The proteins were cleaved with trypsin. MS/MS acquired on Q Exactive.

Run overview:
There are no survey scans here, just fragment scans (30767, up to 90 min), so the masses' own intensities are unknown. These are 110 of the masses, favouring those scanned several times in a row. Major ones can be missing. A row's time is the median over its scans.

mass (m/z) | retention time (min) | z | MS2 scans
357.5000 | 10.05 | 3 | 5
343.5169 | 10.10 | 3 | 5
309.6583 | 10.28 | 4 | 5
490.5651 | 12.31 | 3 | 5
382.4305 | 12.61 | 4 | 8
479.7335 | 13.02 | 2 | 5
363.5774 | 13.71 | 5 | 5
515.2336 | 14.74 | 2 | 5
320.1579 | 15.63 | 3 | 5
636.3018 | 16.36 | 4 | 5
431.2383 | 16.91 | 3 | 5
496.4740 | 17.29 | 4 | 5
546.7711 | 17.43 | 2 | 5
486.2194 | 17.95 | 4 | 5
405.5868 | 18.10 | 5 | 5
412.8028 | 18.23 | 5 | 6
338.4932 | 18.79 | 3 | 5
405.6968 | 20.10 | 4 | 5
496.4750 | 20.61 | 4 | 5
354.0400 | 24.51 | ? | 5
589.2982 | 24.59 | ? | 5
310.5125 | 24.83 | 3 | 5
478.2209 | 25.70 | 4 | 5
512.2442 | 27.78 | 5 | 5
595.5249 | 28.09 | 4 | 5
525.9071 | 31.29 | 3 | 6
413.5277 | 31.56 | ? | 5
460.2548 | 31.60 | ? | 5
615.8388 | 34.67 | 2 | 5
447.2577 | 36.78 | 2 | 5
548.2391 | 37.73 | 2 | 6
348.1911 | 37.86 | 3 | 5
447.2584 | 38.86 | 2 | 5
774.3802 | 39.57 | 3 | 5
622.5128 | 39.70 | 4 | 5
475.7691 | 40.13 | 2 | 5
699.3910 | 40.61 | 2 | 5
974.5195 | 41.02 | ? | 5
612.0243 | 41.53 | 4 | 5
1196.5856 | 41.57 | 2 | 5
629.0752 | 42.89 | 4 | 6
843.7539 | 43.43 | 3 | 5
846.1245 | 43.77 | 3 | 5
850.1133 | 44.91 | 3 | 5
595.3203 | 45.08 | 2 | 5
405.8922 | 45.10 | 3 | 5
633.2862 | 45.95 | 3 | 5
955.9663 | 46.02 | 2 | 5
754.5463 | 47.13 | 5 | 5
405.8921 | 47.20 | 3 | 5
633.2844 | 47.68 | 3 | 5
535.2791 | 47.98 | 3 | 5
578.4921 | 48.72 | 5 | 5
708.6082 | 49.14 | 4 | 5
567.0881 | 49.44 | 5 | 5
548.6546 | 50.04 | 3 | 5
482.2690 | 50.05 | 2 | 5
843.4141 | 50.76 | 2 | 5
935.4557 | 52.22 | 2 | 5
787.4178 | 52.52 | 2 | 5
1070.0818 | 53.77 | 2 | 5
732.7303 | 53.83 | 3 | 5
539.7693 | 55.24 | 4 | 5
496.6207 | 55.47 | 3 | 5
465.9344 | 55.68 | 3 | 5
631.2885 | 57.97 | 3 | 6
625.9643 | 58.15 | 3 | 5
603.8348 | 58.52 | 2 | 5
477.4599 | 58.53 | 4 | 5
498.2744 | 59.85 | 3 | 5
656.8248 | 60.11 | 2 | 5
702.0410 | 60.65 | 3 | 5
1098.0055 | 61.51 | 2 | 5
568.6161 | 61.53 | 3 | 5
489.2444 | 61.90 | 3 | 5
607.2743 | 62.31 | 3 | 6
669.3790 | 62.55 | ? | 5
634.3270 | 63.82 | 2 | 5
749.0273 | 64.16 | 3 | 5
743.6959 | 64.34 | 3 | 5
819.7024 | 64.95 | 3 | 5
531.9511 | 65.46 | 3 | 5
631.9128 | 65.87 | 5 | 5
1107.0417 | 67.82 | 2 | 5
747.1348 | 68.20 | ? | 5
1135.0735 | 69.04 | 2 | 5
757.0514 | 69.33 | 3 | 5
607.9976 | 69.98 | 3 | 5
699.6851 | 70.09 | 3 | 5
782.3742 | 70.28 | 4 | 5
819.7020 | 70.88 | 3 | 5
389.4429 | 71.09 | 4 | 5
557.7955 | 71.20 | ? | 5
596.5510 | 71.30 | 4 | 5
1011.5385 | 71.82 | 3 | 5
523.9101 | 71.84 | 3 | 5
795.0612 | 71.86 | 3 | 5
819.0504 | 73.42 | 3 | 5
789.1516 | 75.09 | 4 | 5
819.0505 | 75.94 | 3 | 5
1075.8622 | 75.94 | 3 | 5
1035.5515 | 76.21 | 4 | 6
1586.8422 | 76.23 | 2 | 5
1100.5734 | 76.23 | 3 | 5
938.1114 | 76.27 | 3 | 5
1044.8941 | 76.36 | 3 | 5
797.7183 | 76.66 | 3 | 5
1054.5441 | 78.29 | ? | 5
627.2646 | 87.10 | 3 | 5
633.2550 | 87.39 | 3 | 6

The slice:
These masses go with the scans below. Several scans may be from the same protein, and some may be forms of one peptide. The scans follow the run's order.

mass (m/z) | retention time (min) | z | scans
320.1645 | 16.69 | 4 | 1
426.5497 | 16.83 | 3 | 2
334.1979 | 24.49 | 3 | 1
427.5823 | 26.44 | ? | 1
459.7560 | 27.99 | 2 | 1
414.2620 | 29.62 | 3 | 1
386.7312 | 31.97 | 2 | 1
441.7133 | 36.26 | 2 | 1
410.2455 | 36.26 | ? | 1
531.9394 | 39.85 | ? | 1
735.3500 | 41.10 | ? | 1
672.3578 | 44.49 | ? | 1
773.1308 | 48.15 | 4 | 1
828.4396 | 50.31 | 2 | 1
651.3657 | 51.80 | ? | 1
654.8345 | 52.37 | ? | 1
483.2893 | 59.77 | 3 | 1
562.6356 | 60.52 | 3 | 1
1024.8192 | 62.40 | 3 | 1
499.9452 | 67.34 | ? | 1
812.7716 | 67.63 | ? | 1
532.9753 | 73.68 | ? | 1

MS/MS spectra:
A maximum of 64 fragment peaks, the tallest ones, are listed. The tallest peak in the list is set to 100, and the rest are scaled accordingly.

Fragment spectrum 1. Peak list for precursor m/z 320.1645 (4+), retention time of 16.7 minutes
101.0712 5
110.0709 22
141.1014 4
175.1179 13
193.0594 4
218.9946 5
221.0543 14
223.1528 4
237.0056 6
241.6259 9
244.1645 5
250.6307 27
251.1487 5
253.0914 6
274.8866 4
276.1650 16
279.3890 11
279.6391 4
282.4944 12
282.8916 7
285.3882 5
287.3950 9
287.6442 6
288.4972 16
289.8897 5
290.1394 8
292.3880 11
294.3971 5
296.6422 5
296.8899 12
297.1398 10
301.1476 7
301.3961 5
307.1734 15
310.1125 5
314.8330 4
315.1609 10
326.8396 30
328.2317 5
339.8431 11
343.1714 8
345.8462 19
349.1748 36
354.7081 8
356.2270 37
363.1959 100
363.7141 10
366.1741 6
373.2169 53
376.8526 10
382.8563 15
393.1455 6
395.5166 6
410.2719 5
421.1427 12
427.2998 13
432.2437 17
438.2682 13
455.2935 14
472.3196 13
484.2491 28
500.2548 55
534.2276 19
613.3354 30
Likeliest peptide: NQGDHLLHSTR (0.99)
Matched peaks: Imm-Q 101.07, Imm-H 110.07, y1 175.12, int. HL-28 223.15, y4-18^2 241.63, y4^2 250.63, int. HL 251.15, int. DH 253.09, y2 276.17, y7^3 288.50, y5^2 307.17, int. GDH 310.11, y8^3 326.84, y9^3 345.85, y6-18^2 354.71, y3 363.20, y6^2 363.71, int. DHL 366.17, y7^2 432.24, y4 500.25, y5 613.34

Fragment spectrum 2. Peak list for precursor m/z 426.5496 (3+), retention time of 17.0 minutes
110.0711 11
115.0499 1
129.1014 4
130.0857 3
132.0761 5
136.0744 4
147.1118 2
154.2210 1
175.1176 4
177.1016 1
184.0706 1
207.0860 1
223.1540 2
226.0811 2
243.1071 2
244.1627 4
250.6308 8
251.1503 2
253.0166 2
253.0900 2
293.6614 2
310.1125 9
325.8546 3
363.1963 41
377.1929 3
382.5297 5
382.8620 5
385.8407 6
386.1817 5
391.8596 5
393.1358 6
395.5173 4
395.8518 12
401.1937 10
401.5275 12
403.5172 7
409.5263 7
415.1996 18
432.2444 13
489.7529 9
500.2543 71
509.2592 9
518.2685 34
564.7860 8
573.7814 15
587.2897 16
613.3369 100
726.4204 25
The same neutral mass as scan 1, in a different charge state and at about the same time. Recurring here: that scan's y1, y3, y4, y4^2, y5 and y7^2.
Likeliest peptide: NQGDHLLHSTR (0.99)
Matched peaks: Imm-H 110.07, y1 175.12, int. HL-28 223.15, b2-17 226.08, b2 243.11, y4^2 250.63, int. HL 251.15, int. DH 253.09, int. GDH 310.11, y3 363.20, y7^2 432.24, y8^2 489.75, y4 500.25, y9-18^2 509.26, y9^2 518.27, y10-17^2 573.78, y5 613.34, y6 726.42

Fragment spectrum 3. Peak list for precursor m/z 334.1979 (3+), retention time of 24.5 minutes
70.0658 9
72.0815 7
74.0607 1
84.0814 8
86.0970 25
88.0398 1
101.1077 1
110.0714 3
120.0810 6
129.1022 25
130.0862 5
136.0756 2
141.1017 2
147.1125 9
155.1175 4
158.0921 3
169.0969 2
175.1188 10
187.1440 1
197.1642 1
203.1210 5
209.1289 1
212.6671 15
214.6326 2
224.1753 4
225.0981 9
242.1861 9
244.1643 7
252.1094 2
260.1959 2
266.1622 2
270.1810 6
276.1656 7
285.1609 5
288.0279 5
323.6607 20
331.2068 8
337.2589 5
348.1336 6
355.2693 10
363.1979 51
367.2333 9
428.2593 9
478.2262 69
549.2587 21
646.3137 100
Likeliest peptide: IKLPADSTR (0.98)
Matched peaks: Imm-P 70.07, Imm-T 74.06, Imm-K-17 84.08, Imm-L/I 86.10, Imm-D 88.04, Imm-K 101.11, int. PA-28 141.10, y1-17 158.09, int. PA 169.10, y1 175.12, b2-18 224.18, b2 242.19, y2 276.17, y6^2 323.66, b3-18 337.26, b3 355.27, y3 363.20, y4 478.23, y5 549.26, y6 646.31

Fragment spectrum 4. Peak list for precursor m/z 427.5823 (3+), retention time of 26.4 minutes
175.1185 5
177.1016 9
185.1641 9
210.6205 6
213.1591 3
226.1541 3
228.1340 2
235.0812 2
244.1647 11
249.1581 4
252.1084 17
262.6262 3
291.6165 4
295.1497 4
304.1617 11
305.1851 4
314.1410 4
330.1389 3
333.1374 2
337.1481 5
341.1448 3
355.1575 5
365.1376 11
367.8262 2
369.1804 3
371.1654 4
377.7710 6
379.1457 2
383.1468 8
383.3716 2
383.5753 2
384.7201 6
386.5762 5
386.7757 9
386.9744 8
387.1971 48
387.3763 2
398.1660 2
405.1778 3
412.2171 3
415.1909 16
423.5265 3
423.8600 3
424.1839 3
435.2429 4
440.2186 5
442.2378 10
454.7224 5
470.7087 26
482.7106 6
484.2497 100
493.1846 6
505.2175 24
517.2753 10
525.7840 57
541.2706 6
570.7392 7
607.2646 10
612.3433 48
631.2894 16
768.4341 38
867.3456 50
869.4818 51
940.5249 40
Likeliest peptide: IVQATGVGLHTGK (0.99)
Matched peaks: a2 185.16, b2 213.16, y3 305.19, y8^2 384.72, y9^2 435.24, y4 442.24, y11-18^2 525.78, y6 612.34, y8 768.43, y9 869.48, y10 940.52

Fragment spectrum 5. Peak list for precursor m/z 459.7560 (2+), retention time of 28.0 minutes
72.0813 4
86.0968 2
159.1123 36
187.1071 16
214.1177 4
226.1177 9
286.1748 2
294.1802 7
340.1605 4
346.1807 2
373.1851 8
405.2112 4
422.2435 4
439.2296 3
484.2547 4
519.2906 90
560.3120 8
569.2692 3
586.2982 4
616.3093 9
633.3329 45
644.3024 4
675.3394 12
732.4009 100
Likeliest peptide: SVVNPQFK (0.99)
Matched peaks: Imm-V 72.08, a2 159.11, b2 187.11, int. VN 214.12, int. PQ 226.12, b3 286.17, y2 294.18, int. NPQ 340.16, int. PQF 373.19, y3-17 405.21, int. VNPQ 439.23, y4 519.29, y5-17 616.31, y5 633.33, y6 732.40

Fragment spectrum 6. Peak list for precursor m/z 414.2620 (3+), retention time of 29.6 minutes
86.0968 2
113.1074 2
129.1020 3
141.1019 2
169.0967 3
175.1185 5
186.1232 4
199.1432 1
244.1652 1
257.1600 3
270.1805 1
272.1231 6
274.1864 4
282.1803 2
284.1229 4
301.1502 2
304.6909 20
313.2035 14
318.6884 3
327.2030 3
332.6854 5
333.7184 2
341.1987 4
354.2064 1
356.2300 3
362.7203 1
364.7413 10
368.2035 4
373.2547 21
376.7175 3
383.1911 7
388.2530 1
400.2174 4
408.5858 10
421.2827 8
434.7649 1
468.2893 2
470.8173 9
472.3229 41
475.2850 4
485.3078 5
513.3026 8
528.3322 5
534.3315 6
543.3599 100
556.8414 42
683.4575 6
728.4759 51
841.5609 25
Likeliest peptide: KGDVLK[+57.0215]AVVVR (0.90)
Matched peaks: Imm-L/I 86.10, b2-17 169.10, y1 175.12, b2 186.12, int. VV 199.14, int. K[+57.0215]A 257.16, int. AVV 270.18, int. GDV 272.12, y2 274.19, b3-17 284.12, b3 301.15, b6-17^2 341.20, y3-17 356.23, y6^2 364.74, y3 373.25, b7-17^2 376.72, b4-17 383.19, b4 400.22, parent-17^3 408.59, y7^2 421.28, b8^2 434.76, y8^2 470.82, y4 472.32, a5 485.31, b5 513.30, y9^2 528.33, y5 543.36, y10^2 556.84, y6 728.48, y7 841.56

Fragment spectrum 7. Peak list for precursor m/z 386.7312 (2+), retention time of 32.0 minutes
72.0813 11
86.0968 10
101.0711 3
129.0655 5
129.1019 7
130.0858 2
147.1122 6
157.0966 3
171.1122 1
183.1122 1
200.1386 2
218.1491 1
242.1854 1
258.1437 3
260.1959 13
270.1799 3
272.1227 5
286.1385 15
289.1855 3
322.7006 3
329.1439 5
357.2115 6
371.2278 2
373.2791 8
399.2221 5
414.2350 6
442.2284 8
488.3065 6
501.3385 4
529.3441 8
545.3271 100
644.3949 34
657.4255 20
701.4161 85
Likeliest peptide: AGVGDIIK (0.99)
Matched peaks: Imm-V 72.08, Imm-L/I 86.10, a2 101.07, b2 129.07, y1-18 129.10, y1-17 130.09, y1 147.11, int. GV 157.10, a3 200.14, y2-18 242.19, y2 260.20, int. VGD 272.12, int. GDI 286.14, y6^2 322.70, int. GVGD 329.14, y3 373.28, int. GDII 399.22, y4 488.31, y5 545.33, y6 644.39, y7 701.42

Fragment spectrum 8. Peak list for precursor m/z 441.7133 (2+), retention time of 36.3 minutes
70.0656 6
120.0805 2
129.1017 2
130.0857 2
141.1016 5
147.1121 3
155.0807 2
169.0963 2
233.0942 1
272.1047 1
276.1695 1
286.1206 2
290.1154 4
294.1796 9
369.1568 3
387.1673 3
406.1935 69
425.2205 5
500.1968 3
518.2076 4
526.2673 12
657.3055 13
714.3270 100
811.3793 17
Likeliest peptide: APGMTMFK (0.99)
Matched peaks: Imm-P 70.07, Imm-F 120.08, y1-18 129.10, y1-17 130.09, a2 141.10, y1 147.11, int. PG 155.08, b2 169.10, int. MT 233.09, int. GMT-18 272.10, y2-18 276.17, int. PGM 286.12, int. GMT 290.12, y2 294.18, int. PGMT 387.17, y7^2 406.19, y3 425.22, int. PGMTM 518.21, y4 526.27, y5 657.31, y6 714.33, y7 811.38

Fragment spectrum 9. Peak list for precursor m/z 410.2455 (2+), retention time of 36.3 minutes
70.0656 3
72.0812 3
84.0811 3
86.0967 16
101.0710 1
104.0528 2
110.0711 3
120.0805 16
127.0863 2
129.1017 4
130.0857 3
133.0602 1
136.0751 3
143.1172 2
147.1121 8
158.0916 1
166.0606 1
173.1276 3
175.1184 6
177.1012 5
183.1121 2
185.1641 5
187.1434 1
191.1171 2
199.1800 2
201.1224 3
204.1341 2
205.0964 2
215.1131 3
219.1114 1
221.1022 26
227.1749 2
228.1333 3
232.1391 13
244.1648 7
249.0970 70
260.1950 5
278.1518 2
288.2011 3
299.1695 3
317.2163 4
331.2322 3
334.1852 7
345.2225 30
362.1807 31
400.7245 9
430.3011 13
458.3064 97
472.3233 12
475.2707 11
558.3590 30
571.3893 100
Likeliest peptide: [-17.0265]-QHLLVAR (0.95)
Matched peaks: Imm-V 72.08, Imm-L/I 86.10, Imm-Q 101.07, Imm-H 110.07, y1-17 158.09, y1 175.12, int. LL-28 199.18, a2 221.10, int. LL 227.17, b2 249.10, a3 334.19, y3 345.22, b3 362.18, y4 458.31, y5 571.39

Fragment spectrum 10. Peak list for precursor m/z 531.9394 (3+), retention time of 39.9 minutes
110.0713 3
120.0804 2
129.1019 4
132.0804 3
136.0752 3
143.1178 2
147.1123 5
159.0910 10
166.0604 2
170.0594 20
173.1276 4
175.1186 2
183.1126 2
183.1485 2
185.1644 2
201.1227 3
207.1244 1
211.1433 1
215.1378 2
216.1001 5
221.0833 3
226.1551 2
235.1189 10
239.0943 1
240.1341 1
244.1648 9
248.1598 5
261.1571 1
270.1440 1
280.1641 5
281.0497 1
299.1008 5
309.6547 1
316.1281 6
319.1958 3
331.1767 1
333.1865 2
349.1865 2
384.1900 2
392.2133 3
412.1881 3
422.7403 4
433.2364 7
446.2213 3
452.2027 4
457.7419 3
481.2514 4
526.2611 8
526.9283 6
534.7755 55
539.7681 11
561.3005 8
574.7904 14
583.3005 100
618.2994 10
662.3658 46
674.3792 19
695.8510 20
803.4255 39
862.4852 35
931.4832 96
Likeliest peptide: WEIPHQEIQNATK (0.99)
Matched peaks: Imm-H 110.07, y1-18 129.10, y1 147.11, Imm-W 159.09, int. IP-28 183.15, int. PH-28 207.12, int. IP 211.14, int. PH 235.12, y2 248.16, b2 316.13, y3 319.20, y4 433.24, b7-17^2 452.20, b4 526.26, y9^2 534.78, y5 561.30, y10-17^2 574.79, y10^2 583.30, y6 674.38, y12-17^2 695.85, y7 803.43, y8 931.48

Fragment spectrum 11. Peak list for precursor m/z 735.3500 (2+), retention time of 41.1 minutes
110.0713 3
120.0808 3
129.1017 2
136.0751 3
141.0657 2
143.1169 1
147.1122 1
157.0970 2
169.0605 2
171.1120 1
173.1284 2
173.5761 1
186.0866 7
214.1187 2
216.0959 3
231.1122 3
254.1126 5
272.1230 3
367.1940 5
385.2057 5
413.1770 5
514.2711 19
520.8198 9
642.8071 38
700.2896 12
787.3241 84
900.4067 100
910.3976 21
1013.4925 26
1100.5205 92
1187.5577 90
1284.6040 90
Likeliest peptide: ANPSSLLSTC[+57.0215]YEK (0.99)
Matched peaks: y1-18 129.10, Imm-Y 136.08, y1 147.11, b2-17 169.06, b2 186.09, int. PSS-18 254.11, int. PSS 272.12, int. PSSL 385.21, y11^2 642.81, y5 700.29, y6 787.32, y7 900.41, y8 1013.49, y9 1100.52, y10 1187.56, y11 1284.60

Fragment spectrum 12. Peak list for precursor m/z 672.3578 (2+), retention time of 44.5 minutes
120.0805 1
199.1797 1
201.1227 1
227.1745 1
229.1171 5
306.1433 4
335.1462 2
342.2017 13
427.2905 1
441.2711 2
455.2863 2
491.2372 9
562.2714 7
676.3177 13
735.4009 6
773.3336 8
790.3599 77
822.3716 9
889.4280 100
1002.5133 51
Likeliest peptide: IDILVNNAGVC[+57.0215]R (0.99)
Matched peaks: int. IL-28 199.18, a2 201.12, int. IL 227.17, b2 229.12, y2 335.15, b3 342.20, a4 427.29, int. DILV 441.27, b4 455.29, y4 491.24, y5 562.27, y6 676.32, y7-17 773.33, y7 790.36, y8 889.43, y9 1002.51

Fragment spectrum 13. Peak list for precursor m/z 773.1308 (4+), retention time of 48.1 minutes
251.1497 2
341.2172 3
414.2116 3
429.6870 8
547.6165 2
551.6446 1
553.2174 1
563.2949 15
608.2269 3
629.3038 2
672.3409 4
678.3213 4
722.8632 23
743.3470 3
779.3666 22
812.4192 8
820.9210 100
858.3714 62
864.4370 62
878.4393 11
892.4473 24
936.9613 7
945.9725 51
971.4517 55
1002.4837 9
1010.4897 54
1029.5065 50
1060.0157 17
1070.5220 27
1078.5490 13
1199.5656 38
Likeliest peptide: IHYSQNDLVEYSPVTEK[+57.0215]HLTDGMTVR (0.60); alternatively IHYSQNDLVEYSPVTE[+57.0215]KHLTDGMTVR (0.10); alternatively IHYSQNDLVEYSPVTEKH[+57.0215]LTDGMTVR (0.05)
Matched peaks (first sequence): b2 251.15, b3 414.21, b7^2 429.69, y14^3 547.62, y5 563.29, b5 629.30, y11^2 672.34, y6 678.32, y12^2 722.86, b6 743.35, y7 779.37, y14-17^2 812.42, y14^2 820.92, b7 858.37, y15^2 864.44, y8 892.45, y16-18^2 936.96, y16^2 945.97, b8 971.45, y17^2 1010.49, y9 1029.51, y18^2 1060.02, b9 1070.52, b10 1199.57

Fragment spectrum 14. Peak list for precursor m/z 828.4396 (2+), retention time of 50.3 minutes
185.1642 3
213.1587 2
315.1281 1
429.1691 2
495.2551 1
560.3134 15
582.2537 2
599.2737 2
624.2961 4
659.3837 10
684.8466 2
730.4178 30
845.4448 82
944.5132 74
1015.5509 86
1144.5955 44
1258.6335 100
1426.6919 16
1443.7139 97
Likeliest peptide: VIGQNEAVDAVSNAIR (0.99)
Matched peaks: a2 185.16, b2 213.16, int. NEA 315.13, int. GQNE 429.17, b5-17 495.26, y5 560.31, b6-17 624.30, y6 659.38, y13-18^2 684.85, y7 730.42, y8 845.44, y9 944.51, y10 1015.55, y11 1144.60, y12 1258.63, y14-17 1426.69, y14 1443.71

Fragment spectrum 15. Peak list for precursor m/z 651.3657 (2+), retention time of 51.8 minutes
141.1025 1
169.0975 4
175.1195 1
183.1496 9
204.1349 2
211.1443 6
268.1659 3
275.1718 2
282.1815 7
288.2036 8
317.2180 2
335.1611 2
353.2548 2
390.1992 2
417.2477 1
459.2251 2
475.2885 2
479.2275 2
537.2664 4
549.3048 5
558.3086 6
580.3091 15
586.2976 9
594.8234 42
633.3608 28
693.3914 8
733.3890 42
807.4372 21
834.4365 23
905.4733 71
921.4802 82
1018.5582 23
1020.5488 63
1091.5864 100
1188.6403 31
Likeliest peptide: LPAVNNIYELR (0.99)
Matched peaks: int. PA-28 141.10, int. PA 169.10, y1 175.12, a2 183.15, b2 211.14, int. PAV 268.17, b3 282.18, y2 288.20, y3 417.25, y4 580.31, y10^2 594.82, y5 693.39, y6 807.44, y7 921.48, y8 1020.55, y9 1091.59, y10 1188.64

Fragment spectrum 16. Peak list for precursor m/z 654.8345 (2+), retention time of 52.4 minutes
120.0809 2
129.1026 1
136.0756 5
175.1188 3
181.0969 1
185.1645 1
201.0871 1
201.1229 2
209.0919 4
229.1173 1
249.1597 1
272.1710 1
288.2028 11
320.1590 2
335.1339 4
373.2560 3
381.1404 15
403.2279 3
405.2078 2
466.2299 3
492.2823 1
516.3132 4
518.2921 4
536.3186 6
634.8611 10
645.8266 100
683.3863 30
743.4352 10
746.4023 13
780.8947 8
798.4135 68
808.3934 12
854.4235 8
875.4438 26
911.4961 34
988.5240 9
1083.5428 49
Likeliest peptide: QPGDIDFYVVR (0.99)
Matched peaks: Imm-F 120.08, Imm-Y 136.08, y1 175.12, int. DI-28 201.12, b2-17 209.09, int. DI 229.12, y3 373.26, b4-17 381.14, y4 536.32, parent-18^2 645.83, y5 683.39, y6 798.41, y7 911.50, y9 1083.54

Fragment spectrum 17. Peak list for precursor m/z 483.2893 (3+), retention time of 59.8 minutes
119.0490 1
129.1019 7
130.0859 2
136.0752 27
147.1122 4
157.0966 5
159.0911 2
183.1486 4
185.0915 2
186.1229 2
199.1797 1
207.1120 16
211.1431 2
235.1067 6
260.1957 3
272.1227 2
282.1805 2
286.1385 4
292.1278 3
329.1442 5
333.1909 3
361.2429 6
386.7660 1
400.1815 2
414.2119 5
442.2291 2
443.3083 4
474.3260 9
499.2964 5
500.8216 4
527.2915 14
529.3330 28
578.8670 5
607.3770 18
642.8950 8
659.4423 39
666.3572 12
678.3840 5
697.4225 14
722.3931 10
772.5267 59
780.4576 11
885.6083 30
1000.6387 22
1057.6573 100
Likeliest peptide: YAGVGDIIK[+57.0215]ITIK (0.90)
Matched peaks: y1-18 129.10, y1-17 130.09, Imm-Y 136.08, y1 147.11, int. GV 157.10, a2 207.11, b2 235.11, y2 260.20, int. VGD 272.12, int. GDI 286.14, b3 292.13, int. GVGD 329.14, y3 361.24, y6^2 386.77, y7^2 443.31, y4 474.33, y8^2 500.82, y9^2 529.33, y10^2 578.87, y11^2 607.38, y12^2 642.90, y5 659.44, y6 772.53, y7 885.61, y8 1000.64, y9 1057.66

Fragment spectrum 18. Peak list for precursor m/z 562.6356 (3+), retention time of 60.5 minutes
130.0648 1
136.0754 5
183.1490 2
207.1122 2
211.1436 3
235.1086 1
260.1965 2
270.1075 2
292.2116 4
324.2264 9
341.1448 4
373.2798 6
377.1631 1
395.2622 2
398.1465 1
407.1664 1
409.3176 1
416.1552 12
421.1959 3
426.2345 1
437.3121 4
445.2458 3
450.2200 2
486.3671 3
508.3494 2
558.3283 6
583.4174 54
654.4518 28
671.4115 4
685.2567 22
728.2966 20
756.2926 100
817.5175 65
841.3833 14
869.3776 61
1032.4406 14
Likeliest peptide: YDHPGDAIYAPLLLK (0.99)
Matched peaks: Imm-Y 136.08, int. PL-28 183.15, int. YA-28 207.11, int. PL 211.14, int. YA 235.11, y2 260.20, int. PGD 270.11, y5^2 292.21, int. PLL 324.23, int. PGDA 341.14, y3 373.28, int. APLL 395.26, b3-18 398.15, int. DHPG 407.17, b3 416.16, int. PLLL 437.31, int. IYAP 445.25, y4 486.37, y5 583.42, y6 654.45, b6 685.26, a7 728.30, b7 756.29, y7 817.52, a8 841.38, b8 869.38, b9 1032.44

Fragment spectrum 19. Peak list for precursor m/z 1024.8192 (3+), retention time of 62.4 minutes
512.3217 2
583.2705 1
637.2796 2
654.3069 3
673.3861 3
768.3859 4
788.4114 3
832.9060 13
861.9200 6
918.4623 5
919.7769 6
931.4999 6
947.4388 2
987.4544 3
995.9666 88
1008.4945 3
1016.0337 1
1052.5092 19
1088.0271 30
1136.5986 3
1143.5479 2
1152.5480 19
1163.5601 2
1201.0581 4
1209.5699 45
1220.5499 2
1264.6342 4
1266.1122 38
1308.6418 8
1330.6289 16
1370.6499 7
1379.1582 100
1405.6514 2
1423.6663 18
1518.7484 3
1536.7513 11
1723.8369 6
Likeliest peptide: WEPELNEAIPNDERDTTMPAAMATTLR (0.99)
Matched peaks: int. PELNE 583.27, int. PELNEA 654.31, y14^2 768.39, y15^2 832.91, y25^3 919.78, y9 931.50, y17^2 947.44, y18-17^2 987.45, y18^2 995.97, y19^2 1052.51, y20^2 1088.03, y21-18^2 1143.55, y21^2 1152.55, y22-17^2 1201.06, y22^2 1209.57, y12 1264.63, y23^2 1266.11, y24^2 1330.63, y25-17^2 1370.65, y25^2 1379.16, y14-17 1518.75

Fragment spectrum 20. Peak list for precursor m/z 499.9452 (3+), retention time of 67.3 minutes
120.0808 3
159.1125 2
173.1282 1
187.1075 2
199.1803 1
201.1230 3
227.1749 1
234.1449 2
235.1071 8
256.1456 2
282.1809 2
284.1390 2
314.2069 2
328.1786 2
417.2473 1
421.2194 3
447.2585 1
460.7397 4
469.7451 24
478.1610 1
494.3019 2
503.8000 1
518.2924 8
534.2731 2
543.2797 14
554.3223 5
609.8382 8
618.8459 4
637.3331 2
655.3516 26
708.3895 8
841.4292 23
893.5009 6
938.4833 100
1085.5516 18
Likeliest peptide: VSLLFPWHTLER (0.99)
Matched peaks: Imm-F 120.08, a2 159.11, int. SL-28 173.13, b2 187.11, int. LL-28 199.18, int. SL 201.12, int. LL 227.17, int. PW-28 256.15, b3-18 282.18, int. PW 284.14, int. SLL 314.21, y5^2 328.18, y3 417.25, y6^2 421.22, y7-18^2 460.74, y7^2 469.75, y4 518.29, y8-18^2 534.27, y8^2 543.28, y5 655.35, y6 841.43, y7 938.48, y8 1085.55

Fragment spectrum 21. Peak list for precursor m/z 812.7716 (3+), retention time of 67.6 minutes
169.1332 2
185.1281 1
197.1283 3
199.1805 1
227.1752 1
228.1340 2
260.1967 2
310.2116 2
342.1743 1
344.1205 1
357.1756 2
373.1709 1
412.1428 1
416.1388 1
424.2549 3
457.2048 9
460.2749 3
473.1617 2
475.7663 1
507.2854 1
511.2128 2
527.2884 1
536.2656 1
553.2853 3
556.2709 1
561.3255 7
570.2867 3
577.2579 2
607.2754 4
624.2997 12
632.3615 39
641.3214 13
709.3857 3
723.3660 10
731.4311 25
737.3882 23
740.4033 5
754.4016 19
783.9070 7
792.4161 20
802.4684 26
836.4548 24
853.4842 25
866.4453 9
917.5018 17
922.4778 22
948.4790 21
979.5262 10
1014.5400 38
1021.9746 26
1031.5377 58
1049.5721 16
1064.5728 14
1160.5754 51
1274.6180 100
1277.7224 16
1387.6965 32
Likeliest peptide: ALLDNNIVPVINENDAVATAEIK (0.99)
Matched peaks: int. VP-28 169.13, b2 185.13, int. VP 197.13, int. LL-28 199.18, int. LL 227.18, int. NI 228.13, y2 260.20, int. IVP 310.21, int. NNI 342.17, int. DNN 344.12, int. INE 357.18, int. ATAE 373.17, int. NIVP 424.25, int. LDNN 457.20, y4 460.27, int. NEND 473.16, b5 527.29, y5 561.33, b6-17 624.30, y6 632.36, b6 641.32, y7 731.43, b7-17 737.39, b7 754.40, y15-17^2 783.91, y15^2 792.42, y8 802.47, b8-17 836.45, b8 853.48, y9 917.50, y10 1031.54, y11 1160.58, y12 1274.62, y13 1387.70

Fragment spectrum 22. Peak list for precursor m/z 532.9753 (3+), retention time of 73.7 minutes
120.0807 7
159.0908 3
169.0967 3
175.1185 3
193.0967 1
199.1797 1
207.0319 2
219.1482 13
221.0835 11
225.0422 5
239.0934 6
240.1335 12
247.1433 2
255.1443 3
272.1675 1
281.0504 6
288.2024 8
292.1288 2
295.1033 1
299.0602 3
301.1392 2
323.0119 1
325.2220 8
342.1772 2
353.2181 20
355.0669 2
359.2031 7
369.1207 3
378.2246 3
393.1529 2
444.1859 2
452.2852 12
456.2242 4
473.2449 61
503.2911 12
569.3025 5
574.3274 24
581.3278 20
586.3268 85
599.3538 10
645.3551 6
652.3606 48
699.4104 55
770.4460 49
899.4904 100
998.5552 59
Likeliest peptide: FVPAALVEAILNSPR (0.99)
Matched peaks: Imm-F 120.08, int. PA 169.10, y1 175.12, a2 219.15, int. PAA 240.13, b2 247.14, y2-17 255.14, y2 272.17, y3-17 342.18, int. PAAL 353.22, y3 359.20, int. PAALV 452.29, y4-17 456.22, y4 473.24, y5-17 569.30, int. PAALVE 581.33, y5 586.33, b6 599.35, y6 699.41, y7 770.45, y8 899.49, y9 998.56

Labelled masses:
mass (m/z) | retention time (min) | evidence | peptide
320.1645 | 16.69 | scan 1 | NQGDHLLHSTR
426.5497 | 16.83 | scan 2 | NQGDHLLHSTR
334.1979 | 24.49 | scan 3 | IKLPADSTR
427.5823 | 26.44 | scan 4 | IVQATGVGLHTGK
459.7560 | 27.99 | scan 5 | SVVNPQFK
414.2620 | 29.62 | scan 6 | KGDVLK[+57.0215]AVVVR
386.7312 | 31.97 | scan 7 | AGVGDIIK
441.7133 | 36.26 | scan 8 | APGMTMFK
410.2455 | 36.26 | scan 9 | [-17.0265]-QHLLVAR
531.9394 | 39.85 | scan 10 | WEIPHQEIQNATK
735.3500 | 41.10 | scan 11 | ANPSSLLSTC[+57.0215]YEK
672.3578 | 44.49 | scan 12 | IDILVNNAGVC[+57.0215]R
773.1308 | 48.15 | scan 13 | IHYSQNDLVEYSPVTEK[+57.0215]HLTDGMTVR (uncertain)
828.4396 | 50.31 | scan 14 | VIGQNEAVDAVSNAIR
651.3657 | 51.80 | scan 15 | LPAVNNIYELR
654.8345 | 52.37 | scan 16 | QPGDIDFYVVR
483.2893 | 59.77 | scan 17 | YAGVGDIIK[+57.0215]ITIK
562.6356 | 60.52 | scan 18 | YDHPGDAIYAPLLLK
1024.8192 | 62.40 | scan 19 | WEPELNEAIPNDERDTTMPAAMATTLR
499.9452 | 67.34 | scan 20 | VSLLFPWHTLER
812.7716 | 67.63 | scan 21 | ALLDNNIVPVINENDAVATAEIK
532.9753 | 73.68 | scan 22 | FVPAALVEAILNSPR